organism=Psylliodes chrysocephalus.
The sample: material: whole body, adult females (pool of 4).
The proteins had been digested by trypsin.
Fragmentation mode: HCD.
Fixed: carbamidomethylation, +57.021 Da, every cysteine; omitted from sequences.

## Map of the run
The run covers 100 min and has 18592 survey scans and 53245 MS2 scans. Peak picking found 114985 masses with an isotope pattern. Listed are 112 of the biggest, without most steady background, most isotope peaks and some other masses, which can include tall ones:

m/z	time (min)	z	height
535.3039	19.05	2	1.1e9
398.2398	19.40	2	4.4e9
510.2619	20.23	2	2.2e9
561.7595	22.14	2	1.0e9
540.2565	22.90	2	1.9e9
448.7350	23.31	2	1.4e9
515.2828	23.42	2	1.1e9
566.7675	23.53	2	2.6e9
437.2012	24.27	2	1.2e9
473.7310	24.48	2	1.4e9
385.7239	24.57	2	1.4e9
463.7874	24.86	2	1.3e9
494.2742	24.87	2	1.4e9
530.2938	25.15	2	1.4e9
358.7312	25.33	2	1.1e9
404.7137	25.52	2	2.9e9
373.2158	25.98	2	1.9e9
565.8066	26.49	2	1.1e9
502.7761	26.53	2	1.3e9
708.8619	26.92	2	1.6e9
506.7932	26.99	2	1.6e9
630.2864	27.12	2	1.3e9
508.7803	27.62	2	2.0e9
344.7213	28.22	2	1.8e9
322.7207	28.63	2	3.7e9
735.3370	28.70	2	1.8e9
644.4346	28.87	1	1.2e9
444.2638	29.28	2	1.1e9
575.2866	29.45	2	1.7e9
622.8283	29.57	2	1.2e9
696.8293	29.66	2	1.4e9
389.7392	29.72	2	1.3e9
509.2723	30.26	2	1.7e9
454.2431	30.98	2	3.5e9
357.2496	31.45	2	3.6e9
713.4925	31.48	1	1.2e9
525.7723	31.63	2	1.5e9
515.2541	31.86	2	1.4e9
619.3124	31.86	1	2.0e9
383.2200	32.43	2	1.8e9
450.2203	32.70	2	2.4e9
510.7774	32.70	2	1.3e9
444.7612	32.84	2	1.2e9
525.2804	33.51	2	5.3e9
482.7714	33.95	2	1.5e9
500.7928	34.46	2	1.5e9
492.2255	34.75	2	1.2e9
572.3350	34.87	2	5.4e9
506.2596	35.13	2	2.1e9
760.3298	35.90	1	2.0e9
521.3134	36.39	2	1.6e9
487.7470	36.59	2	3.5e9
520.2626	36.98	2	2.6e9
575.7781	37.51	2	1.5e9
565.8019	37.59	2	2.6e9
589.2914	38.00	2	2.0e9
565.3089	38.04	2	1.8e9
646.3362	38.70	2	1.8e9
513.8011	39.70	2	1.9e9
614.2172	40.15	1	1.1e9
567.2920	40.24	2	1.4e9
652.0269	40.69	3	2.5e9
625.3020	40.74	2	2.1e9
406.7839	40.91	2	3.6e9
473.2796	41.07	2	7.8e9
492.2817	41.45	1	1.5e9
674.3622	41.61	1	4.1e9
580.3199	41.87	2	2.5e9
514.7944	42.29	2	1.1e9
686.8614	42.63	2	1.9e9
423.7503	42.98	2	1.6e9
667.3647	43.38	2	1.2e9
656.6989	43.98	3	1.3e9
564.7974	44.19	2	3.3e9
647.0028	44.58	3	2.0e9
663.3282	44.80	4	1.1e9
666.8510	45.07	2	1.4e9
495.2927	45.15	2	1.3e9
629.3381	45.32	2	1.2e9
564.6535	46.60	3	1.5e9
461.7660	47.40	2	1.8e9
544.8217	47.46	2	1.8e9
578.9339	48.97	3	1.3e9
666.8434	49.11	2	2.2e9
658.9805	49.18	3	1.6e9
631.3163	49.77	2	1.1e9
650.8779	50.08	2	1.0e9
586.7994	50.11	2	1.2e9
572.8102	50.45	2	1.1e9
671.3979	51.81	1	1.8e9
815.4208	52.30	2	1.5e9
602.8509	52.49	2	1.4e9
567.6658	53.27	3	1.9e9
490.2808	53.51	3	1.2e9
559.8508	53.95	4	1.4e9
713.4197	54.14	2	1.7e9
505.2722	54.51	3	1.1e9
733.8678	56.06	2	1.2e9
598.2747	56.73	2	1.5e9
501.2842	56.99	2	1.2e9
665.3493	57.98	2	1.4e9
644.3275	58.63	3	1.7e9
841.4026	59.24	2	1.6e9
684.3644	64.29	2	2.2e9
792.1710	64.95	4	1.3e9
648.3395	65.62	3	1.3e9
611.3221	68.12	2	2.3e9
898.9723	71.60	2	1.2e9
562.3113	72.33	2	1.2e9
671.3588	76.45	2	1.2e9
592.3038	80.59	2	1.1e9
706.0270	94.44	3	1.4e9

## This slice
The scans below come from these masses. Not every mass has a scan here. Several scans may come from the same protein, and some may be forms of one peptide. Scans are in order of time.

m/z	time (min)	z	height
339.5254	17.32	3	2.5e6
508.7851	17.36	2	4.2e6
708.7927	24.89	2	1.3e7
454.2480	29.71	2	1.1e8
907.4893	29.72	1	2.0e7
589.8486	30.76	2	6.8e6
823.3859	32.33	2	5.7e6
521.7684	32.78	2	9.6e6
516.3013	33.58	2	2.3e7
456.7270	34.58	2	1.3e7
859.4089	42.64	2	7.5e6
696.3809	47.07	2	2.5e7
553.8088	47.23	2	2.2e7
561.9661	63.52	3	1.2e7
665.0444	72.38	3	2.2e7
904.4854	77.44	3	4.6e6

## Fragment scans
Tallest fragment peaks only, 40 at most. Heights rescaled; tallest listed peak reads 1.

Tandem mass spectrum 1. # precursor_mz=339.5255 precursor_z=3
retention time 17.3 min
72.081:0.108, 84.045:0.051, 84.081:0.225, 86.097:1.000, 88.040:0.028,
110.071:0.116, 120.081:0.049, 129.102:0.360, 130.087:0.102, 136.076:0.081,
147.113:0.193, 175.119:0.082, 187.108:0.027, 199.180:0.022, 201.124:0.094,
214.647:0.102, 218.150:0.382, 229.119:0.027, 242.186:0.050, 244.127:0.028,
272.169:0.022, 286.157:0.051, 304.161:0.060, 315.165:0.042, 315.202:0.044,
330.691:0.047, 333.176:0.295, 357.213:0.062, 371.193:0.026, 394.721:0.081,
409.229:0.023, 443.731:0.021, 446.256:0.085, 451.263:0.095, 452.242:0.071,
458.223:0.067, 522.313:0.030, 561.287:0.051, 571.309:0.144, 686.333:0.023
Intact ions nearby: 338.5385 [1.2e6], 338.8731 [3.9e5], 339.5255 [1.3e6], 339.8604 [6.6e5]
Top hit: LKDVDIDAK - 0.99
Source protein: Sex-regulated protein janus-A (PSYICH_LOCUS2201, A0A9P0CJ44)
Matched peaks: 147.11 is y1, 218.15 is y2, 333.18 is y3, 446.26 is y4, 561.29 is y5, 452.24 is y8 2+, 242.19 is b2, 357.21 is b3, 571.31 is b5, 286.16 is b5 2+, 129.10 is y1-H2O, 130.09 is y1-NH3, 201.12 is y2-NH3, 315.17 is y3-H2O, 443.73 is y8-NH3 2+, 229.12 is internal DI, 244.13 is internal KD, 458.22 is internal KDVD, 72.08 is imm. V, 84.08 is imm. K-NH3, 86.10 is imm. L/I, 88.04 is imm. D

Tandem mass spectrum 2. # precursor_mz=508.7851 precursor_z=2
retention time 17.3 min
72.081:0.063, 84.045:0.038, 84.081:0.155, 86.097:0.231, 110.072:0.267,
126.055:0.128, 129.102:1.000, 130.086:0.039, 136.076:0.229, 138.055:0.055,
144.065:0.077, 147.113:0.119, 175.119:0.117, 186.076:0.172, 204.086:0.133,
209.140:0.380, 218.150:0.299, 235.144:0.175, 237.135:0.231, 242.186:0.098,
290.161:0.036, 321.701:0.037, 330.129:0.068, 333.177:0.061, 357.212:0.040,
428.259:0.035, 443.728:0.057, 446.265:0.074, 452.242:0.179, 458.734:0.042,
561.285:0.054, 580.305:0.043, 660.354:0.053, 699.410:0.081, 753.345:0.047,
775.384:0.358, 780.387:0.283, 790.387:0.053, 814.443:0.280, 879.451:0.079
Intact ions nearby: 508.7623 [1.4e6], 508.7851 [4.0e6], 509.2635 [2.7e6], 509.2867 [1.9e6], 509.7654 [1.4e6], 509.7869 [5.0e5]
The same neutral mass as scan 1, at another charge and at about the same time. The peaks in common include that scan's b2, b3, y1, y2, y3, y4, y5 and y8 2+.
Top hit: LKDVDIDAK - 0.99
Source protein: Sex-regulated protein janus-A (PSYICH_LOCUS2201, A0A9P0CJ44)
Matched peaks: 147.11 is y1, 218.15 is y2, 333.18 is y3, 446.27 is y4, 561.29 is y5, 660.35 is y6, 775.38 is y7, 452.24 is y8 2+, 242.19 is b2, 357.21 is b3, 129.10 is y1-H2O, 130.09 is y1-NH3, 443.73 is y8-NH3 2+, 330.13 is internal DVD, 72.08 is imm. V, 84.08 is imm. K-NH3, 86.10 is imm. L/I

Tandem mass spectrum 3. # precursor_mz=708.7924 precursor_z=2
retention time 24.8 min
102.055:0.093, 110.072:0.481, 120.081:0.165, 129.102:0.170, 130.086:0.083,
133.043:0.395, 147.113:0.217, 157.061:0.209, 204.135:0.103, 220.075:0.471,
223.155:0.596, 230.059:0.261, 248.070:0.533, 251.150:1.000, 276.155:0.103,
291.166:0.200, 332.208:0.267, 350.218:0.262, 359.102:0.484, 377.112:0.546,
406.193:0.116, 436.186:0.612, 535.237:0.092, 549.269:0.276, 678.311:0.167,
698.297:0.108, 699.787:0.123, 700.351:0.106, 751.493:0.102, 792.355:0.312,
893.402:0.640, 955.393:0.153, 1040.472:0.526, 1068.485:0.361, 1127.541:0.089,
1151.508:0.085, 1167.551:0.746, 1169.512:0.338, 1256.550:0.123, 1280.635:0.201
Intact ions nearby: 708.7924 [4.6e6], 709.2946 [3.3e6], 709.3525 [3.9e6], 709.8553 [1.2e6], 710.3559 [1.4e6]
Top hit: CSEFTNEICEK - 0.99
Source protein: Isocitrate dehydrogenase [NAD] subunit, mitochondrial (PSYICH_LOCUS1869, A0A9P0CB02)
Matched peaks: 147.11 is y1, 276.16 is y2, 436.19 is y3, 549.27 is y4, 678.31 is y5, 792.36 is y6, 893.40 is y7, 1040.47 is y8, 1169.51 is y9, 1256.55 is y10, 248.07 is b2, 377.11 is b3, 129.10 is y1-H2O, 130.09 is y1-NH3, 1151.51 is y9-H2O, 230.06 is b2-H2O, 359.10 is b3-H2O, 133.04 is a1, 220.08 is a2, 699.79 is prec-H2O 2+, 102.06 is imm. E, 120.08 is imm. F
Probably mixed in: HLVLEQYEDSGK [z=2] - 204.14 is y2, 251.15 is b2, 291.17 is y3, 350.22 is b3, 406.19 is y4, 535.24 is y5, 698.30 is y6, 955.39 is y8, 1068.49 is y9, 1127.54 is b9, 1167.55 is y10, 1280.64 is y11

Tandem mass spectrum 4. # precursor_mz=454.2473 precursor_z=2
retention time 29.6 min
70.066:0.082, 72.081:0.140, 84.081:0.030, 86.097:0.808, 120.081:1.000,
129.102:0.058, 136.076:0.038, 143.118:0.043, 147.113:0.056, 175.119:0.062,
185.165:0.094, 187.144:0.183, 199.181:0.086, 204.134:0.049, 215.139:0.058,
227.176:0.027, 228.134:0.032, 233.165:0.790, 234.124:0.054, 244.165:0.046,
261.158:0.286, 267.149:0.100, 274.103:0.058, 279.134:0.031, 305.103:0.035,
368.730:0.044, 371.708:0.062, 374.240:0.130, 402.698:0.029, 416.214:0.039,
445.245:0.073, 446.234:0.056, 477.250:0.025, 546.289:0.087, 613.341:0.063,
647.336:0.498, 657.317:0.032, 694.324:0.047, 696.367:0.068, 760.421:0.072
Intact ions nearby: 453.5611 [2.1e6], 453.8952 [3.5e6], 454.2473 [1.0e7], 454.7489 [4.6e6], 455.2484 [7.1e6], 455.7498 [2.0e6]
Top hit: FLTGDLGGK - 0.99
Source protein: Isocitrate dehydrogenase [NAD] subunit, mitochondrial (PSYICH_LOCUS1869, A0A9P0CB02)
Matched peaks: 147.11 is y1, 204.13 is y2, 374.24 is y4, 546.29 is y6, 760.42 is y8, 261.16 is b2, 647.34 is b6, 129.10 is y1-H2O, 371.71 is y8-H2O 2+, 233.17 is a2, 445.25 is prec-H2O 2+, 187.14 is internal LT-CO, 215.14 is internal LT, 228.13 is internal LGG, 274.10 is internal TGD, 84.08 is imm. K-NH3, 86.10 is imm. L/I, 120.08 is imm. F

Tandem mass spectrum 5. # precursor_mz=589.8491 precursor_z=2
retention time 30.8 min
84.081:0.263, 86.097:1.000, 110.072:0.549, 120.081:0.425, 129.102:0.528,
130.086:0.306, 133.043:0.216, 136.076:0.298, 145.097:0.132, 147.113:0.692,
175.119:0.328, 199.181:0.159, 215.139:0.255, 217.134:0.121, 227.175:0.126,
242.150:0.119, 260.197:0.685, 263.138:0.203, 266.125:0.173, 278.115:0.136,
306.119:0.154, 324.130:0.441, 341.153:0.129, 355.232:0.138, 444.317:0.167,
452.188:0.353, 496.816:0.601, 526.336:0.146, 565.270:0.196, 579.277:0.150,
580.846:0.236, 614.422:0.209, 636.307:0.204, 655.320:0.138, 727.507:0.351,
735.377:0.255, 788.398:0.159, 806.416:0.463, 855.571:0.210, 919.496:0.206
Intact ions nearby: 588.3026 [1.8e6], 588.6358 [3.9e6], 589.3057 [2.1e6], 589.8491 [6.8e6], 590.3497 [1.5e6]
Top hit: ADHQLAVAILK - 0.99
Source protein: Sex-regulated protein janus-A (PSYICH_LOCUS2201, A0A9P0CJ44)
Matched peaks: 147.11 is y1, 260.20 is y2, 444.32 is y4, 614.42 is y6, 727.51 is y7, 855.57 is y8, 496.82 is y9 2+, 324.13 is b3, 452.19 is b4, 565.27 is b5, 636.31 is b6, 735.38 is b7, 806.42 is b8, 919.50 is b9, 129.10 is y1-H2O, 130.09 is y1-NH3, 306.12 is b3-H2O, 788.40 is b8-H2O, 580.85 is prec-H2O 2+, 199.18 is internal IL-CO, 227.18 is internal IL, 242.15 is internal QL, 266.13 is internal HQ, 355.23 is internal LAVA, 84.08 is imm. K-NH3, 86.10 is imm. L/I, 110.07 is imm. H

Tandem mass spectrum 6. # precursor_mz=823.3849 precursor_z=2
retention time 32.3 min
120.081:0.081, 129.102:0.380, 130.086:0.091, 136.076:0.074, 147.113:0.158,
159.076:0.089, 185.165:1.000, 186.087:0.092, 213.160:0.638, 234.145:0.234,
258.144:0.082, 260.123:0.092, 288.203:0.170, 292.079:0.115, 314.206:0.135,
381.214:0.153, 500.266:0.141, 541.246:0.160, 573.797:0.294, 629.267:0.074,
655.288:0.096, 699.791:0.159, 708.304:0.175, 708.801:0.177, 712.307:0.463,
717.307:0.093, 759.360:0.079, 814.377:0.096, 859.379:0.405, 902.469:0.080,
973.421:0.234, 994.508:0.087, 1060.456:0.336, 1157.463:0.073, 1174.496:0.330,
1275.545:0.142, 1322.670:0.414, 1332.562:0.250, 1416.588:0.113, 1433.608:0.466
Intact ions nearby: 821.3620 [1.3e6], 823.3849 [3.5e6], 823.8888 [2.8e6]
Top hit: LVTGTNSNFGNCFSK - 0.99
Source protein: Uncharacterized protein (PSYICH_LOCUS15522, A0A9P0D767)
Matched peaks: 147.11 is y1, 234.15 is y2, 381.21 is y3, 541.25 is y4, 655.29 is y5, 712.31 is y6, 859.38 is y7, 973.42 is y8, 1060.46 is y9, 1174.50 is y10, 1275.55 is y11, 1332.56 is y12, 1433.61 is y13, 717.31 is y13 2+, 213.16 is b2, 314.21 is b3, 129.10 is y1-H2O, 130.09 is y1-NH3, 1157.46 is y10-NH3, 629.27 is y11-H2O 2+, 1416.59 is y13-NH3, 708.30 is y13-H2O 2+, 708.80 is y13-NH3 2+, 185.17 is a2, 814.38 is prec-H2O 2+, 159.08 is internal TG, 258.14 is internal VTG, 260.12 is internal TGT, 120.08 is imm. F

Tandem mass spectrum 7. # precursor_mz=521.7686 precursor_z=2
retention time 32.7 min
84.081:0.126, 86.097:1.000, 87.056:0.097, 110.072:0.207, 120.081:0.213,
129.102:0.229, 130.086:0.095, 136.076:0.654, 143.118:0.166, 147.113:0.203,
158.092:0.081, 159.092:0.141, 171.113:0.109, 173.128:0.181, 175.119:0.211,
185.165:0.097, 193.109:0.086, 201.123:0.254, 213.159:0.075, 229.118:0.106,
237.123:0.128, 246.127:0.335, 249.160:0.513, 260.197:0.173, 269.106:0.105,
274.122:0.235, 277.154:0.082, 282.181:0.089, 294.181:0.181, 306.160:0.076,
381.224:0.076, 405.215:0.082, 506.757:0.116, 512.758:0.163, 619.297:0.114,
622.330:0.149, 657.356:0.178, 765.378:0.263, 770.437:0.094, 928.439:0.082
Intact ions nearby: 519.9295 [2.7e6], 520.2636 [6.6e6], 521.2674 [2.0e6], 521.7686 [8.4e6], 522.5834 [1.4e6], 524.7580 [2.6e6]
Top hit: LYGDAVEFK with an M+1 precursor - 0.99
Source protein: Uncharacterized protein (PSYICH_LOCUS15522, A0A9P0D767)
Matched peaks: 147.11 is y1, 294.18 is y2, 765.38 is y7, 928.44 is y8, 277.15 is b2, 129.10 is y1-H2O, 130.09 is y1-NH3, 405.22 is y3-H2O, 249.16 is a2, 143.12 is internal AV-CO, 171.11 is internal AV, 201.12 is internal VE-CO, 229.12 is internal VE, 84.08 is imm. K-NH3, 86.10 is imm. L/I, 120.08 is imm. F, 136.08 is imm. Y

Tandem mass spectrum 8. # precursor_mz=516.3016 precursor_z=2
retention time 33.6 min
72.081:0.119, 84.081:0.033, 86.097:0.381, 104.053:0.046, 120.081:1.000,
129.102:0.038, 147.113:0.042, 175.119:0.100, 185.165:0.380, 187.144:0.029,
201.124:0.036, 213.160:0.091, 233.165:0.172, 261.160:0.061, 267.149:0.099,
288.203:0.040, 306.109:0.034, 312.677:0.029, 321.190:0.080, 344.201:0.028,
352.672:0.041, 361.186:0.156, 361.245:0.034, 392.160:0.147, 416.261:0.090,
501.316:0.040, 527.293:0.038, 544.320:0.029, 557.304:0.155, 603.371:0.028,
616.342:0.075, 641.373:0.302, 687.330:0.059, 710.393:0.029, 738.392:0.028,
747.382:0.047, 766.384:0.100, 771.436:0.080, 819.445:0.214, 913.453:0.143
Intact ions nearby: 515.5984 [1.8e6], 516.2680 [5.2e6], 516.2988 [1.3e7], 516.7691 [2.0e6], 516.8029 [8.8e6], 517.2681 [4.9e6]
Top hit: VISELETLK - 0.40
Source protein: Sex-regulated protein janus-A (PSYICH_LOCUS2201, A0A9P0CJ44), if the peptide is right
Matched peaks: 147.11 is y1, 361.25 is y3, 603.37 is y5, 819.45 is y7, 213.16 is b2, 129.10 is y1-H2O, 185.17 is a2, 72.08 is imm. V, 84.08 is imm. K-NH3, 86.10 is imm. L/I

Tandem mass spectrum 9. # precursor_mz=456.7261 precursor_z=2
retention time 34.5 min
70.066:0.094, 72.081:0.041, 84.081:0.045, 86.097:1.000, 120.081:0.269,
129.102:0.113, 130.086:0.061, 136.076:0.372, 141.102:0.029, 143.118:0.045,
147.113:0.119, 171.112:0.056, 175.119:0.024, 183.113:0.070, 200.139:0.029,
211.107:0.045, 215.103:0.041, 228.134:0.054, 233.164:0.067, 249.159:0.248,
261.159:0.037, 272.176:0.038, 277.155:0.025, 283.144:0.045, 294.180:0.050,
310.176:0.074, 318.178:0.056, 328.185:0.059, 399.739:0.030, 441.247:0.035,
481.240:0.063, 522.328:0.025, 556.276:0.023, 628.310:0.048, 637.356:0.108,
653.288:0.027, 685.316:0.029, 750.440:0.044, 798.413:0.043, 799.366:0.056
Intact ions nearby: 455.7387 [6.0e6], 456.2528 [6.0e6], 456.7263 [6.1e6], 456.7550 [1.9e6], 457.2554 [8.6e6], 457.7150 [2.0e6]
Top hit: LNEDFFK - 0.99
Source protein: Uncharacterized protein (PSYICH_LOCUS15522, A0A9P0D767)
Matched peaks: 147.11 is y1, 294.18 is y2, 441.25 is y3, 556.28 is y4, 685.32 is y5, 799.37 is y6, 228.13 is b2, 129.10 is y1-H2O, 130.09 is y1-NH3, 277.16 is y2-NH3, 211.11 is b2-NH3, 200.14 is a2, 84.08 is imm. K-NH3, 86.10 is imm. L/I, 120.08 is imm. F

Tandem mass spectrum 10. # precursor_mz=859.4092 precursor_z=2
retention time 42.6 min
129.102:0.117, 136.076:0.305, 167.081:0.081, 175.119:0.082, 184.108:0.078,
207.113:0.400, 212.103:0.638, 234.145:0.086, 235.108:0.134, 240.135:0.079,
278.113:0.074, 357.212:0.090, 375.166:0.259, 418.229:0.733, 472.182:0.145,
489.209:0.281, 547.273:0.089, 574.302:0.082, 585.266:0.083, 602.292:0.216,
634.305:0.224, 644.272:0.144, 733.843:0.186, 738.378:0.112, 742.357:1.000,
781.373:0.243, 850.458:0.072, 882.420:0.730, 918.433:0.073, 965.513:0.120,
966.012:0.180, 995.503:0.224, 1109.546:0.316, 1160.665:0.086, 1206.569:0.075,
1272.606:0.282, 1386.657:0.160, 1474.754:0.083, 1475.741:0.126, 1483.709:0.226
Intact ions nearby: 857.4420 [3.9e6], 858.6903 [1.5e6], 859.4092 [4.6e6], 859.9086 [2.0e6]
Top hit: AYPNYNITFSEPSSK - 0.99
Source protein: Sex-regulated protein janus-A (PSYICH_LOCUS2201, A0A9P0CJ44)
Matched peaks: 234.15 is y2, 418.23 is y4, 547.27 is y5, 634.31 is y6, 781.37 is y7, 882.42 is y8, 995.50 is y9, 1109.55 is y10, 1272.61 is y11, 1386.66 is y12, 1483.71 is y13, 742.36 is y13 2+, 235.11 is b2, 129.10 is y1-H2O, 733.84 is y13-NH3 2+, 207.11 is a2, 184.11 is internal PN-CO, 212.10 is internal PN, 278.11 is internal NY, 375.17 is internal YPN, 489.21 is internal PNYN, 602.29 is internal PNYNI, 136.08 is imm. Y

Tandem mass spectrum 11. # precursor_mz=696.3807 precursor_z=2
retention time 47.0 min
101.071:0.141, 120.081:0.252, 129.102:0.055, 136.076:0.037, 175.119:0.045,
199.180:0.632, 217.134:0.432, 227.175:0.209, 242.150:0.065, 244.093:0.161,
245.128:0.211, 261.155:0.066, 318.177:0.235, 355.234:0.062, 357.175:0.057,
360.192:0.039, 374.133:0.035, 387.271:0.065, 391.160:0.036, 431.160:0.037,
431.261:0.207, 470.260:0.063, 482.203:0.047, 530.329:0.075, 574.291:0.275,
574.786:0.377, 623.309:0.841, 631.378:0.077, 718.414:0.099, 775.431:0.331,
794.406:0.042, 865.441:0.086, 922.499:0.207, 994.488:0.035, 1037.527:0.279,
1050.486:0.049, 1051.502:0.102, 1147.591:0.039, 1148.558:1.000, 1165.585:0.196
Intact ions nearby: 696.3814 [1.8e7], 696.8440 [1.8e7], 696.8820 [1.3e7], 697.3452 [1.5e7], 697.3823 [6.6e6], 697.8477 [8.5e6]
Top hit: IIQDFGSTVLGGGK - 0.99
Source protein: Sex-regulated protein janus-A (PSYICH_LOCUS2201, A0A9P0CJ44)
Matched peaks: 261.16 is y3, 318.18 is y4, 431.26 is y5, 530.33 is y6, 631.38 is y7, 718.41 is y8, 775.43 is y9, 922.50 is y10, 1037.53 is y11, 1165.59 is y12, 227.18 is b2, 355.23 is b3, 470.26 is b4, 129.10 is y1-H2O, 1148.56 is y12-NH3, 574.29 is y12-H2O 2+, 574.79 is y12-NH3 2+, 199.18 is a2, 242.15 is internal IQ, 244.09 is internal QD, 357.18 is internal IQD, 391.16 is internal QDF, 101.07 is imm. Q, 120.08 is imm. F
Probably mixed in: FPPGEAYEDVIR [z=2] - 175.12 is y1, 245.13 is b2, 387.27 is y3, 794.41 is y6, 865.44 is y7, 994.49 is y8, 1051.50 is y9

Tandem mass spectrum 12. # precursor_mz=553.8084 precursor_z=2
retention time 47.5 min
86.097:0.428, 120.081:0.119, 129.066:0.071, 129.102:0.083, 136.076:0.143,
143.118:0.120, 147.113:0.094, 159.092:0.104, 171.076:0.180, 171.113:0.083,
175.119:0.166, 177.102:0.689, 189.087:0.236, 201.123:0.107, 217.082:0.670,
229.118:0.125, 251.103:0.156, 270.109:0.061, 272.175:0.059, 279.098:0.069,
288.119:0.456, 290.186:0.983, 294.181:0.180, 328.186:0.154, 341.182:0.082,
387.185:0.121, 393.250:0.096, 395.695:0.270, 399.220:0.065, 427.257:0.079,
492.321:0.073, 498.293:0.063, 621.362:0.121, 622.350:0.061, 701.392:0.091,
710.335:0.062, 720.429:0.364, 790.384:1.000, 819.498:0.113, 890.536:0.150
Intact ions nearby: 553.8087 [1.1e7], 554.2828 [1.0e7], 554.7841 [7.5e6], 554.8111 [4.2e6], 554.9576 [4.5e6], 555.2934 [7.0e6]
Top hit: TDAVVEVVFK - 0.99
Source protein: Lysosome-associated membrane glycoprotein 5 (PSYICH_LOCUS13709, A0A9P0D7H6)
Matched peaks: 147.11 is y1, 294.18 is y2, 393.25 is y3, 492.32 is y4, 621.36 is y5, 720.43 is y6, 819.50 is y7, 890.54 is y8, 217.08 is b2, 288.12 is b3, 387.19 is b4, 129.10 is y1-H2O, 270.11 is b3-H2O, 189.09 is a2, 328.19 is internal VVE, 427.26 is internal VVEV, 120.08 is imm. F

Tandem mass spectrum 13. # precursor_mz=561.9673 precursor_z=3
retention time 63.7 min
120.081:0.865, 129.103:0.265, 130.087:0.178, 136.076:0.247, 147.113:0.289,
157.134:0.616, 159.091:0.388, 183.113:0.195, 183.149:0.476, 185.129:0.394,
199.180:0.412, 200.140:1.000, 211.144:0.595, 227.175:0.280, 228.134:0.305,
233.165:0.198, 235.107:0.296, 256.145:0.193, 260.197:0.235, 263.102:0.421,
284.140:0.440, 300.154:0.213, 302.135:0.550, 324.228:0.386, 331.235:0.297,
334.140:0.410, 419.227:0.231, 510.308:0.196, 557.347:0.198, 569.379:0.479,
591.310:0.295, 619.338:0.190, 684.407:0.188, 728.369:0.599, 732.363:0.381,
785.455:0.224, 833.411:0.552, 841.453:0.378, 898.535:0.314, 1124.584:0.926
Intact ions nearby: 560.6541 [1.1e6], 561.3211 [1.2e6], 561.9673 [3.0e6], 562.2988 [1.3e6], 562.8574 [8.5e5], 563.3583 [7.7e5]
Top hit: IADFLPWIHTTVRD - 0.99
Source protein: CLIP domain-containing serine protease (PSYICH_LOCUS7476, A0A9P0CWK1)
Matched peaks: 591.31 is y5, 728.37 is y6, 841.45 is y7, 1124.58 is y9, 619.34 is y10 2+, 185.13 is b2, 300.15 is b3, 157.13 is a2, 334.14 is internal ADF, 510.31 is internal LPWI, 120.08 is imm. F, 159.09 is imm. W

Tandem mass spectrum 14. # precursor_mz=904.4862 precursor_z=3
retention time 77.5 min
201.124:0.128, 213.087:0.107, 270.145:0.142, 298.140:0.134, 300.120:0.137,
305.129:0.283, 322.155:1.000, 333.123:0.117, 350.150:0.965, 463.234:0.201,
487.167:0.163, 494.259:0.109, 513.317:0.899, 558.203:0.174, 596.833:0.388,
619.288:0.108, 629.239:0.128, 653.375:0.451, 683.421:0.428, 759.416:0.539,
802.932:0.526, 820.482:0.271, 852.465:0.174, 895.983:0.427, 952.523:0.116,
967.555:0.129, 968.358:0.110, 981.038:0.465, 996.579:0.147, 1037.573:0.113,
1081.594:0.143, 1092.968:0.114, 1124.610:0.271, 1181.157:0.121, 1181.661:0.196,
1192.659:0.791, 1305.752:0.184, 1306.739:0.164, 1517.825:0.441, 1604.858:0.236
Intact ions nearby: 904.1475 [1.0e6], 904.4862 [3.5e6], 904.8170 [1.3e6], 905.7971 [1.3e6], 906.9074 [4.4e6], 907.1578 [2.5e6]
Top hit: WYISSLGLSVSPDLPQFHGIPIQR with an M+1 precursor - 0.99
Source protein: Lysosome-associated membrane glycoprotein 5 (PSYICH_LOCUS13709, A0A9P0D7H6)
Matched peaks: 513.32 is y4, 683.42 is y6, 820.48 is y7, 967.56 is y8, 1192.66 is y10, 596.83 is y10 2+, 1305.75 is y11, 653.38 is y11 2+, 1517.83 is y13, 759.42 is y13 2+, 1604.86 is y14, 802.93 is y14 2+, 852.47 is y15 2+, 895.98 is y16 2+, 952.52 is y17 2+, 981.04 is y18 2+, 1037.57 is y19 2+, 1124.61 is y21 2+, 1181.16 is y22 2+, 350.15 is b2, 463.23 is b3, 619.29 is b5-H2O, 322.16 is a2, 201.12 is internal IS, 213.09 is internal PD, 300.12 is internal SPD, 1181.66 is y22 2+ isotope

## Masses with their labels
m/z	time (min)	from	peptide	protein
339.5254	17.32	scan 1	LKDVDIDAK	Sex-regulated protein janus-A (A0A9P0CJ44)
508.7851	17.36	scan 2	LKDVDIDAK	Sex-regulated protein janus-A (A0A9P0CJ44)
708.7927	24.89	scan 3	CSEFTNEICEK	Isocitrate dehydrogenase [NAD] subunit, mitochondrial (A0A9P0CB02)
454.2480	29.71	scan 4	FLTGDLGGK	Isocitrate dehydrogenase [NAD] subunit, mitochondrial (A0A9P0CB02)
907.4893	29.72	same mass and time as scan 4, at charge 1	FLTGDLGGK	Isocitrate dehydrogenase [NAD] subunit, mitochondrial (A0A9P0CB02)
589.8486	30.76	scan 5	ADHQLAVAILK	Sex-regulated protein janus-A (A0A9P0CJ44)
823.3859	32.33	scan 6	LVTGTNSNFGNCFSK	Uncharacterized protein (A0A9P0D767)
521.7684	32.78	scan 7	LYGDAVEFK with an M+1 precursor	Uncharacterized protein (A0A9P0D767)
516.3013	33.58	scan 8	VISELETLK (only a guess)	Sex-regulated protein janus-A (A0A9P0CJ44), if the peptide is right
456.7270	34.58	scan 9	LNEDFFK	Uncharacterized protein (A0A9P0D767)
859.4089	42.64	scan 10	AYPNYNITFSEPSSK	Sex-regulated protein janus-A (A0A9P0CJ44)
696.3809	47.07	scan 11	IIQDFGSTVLGGGK	Sex-regulated protein janus-A (A0A9P0CJ44)
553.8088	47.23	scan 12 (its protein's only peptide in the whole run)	TDAVVEVVFK	Lysosome-associated membrane glycoprotein 5 (A0A9P0D7H6) (rests on one peptide)
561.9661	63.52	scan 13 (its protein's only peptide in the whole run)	IADFLPWIHTTVRD	CLIP domain-containing serine protease (A0A9P0CWK1) (rests on one peptide)
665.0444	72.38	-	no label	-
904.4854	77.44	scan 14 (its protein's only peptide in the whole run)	WYISSLGLSVSPDLPQFHGIPIQR with an M+1 precursor	Lysosome-associated membrane glycoprotein 5 (A0A9P0D7H6) (rests on one peptide)

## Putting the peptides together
- Scans 1, 2, 5, 10 and 11: 4 peptides of Sex-regulated protein janus-A (PSYICH_LOCUS2201, A0A9P0CJ44). These scans cover residues 15-23, 76-89, 111-121 and 123-137 of its 137 residues. Scan 8 may belong here too.
- Scans 3 and 4: 2 peptides of Isocitrate dehydrogenase [NAD] subunit, mitochondrial (PSYICH_LOCUS1869, A0A9P0CB02). These scans cover residues 361-369 and 372-382 of its 386 residues.
- Scans 6, 7 and 9: 3 peptides of Uncharacterized protein (PSYICH_LOCUS15522, A0A9P0D767). These scans cover residues 54-62, 147-161 and 204-210 of its 240 residues.
- Scans 12 and 14: 2 peptides of Lysosome-associated membrane glycoprotein 5 (PSYICH_LOCUS13709, A0A9P0D7H6). These scans cover residues 87-96 and 148-171 of its 287 residues.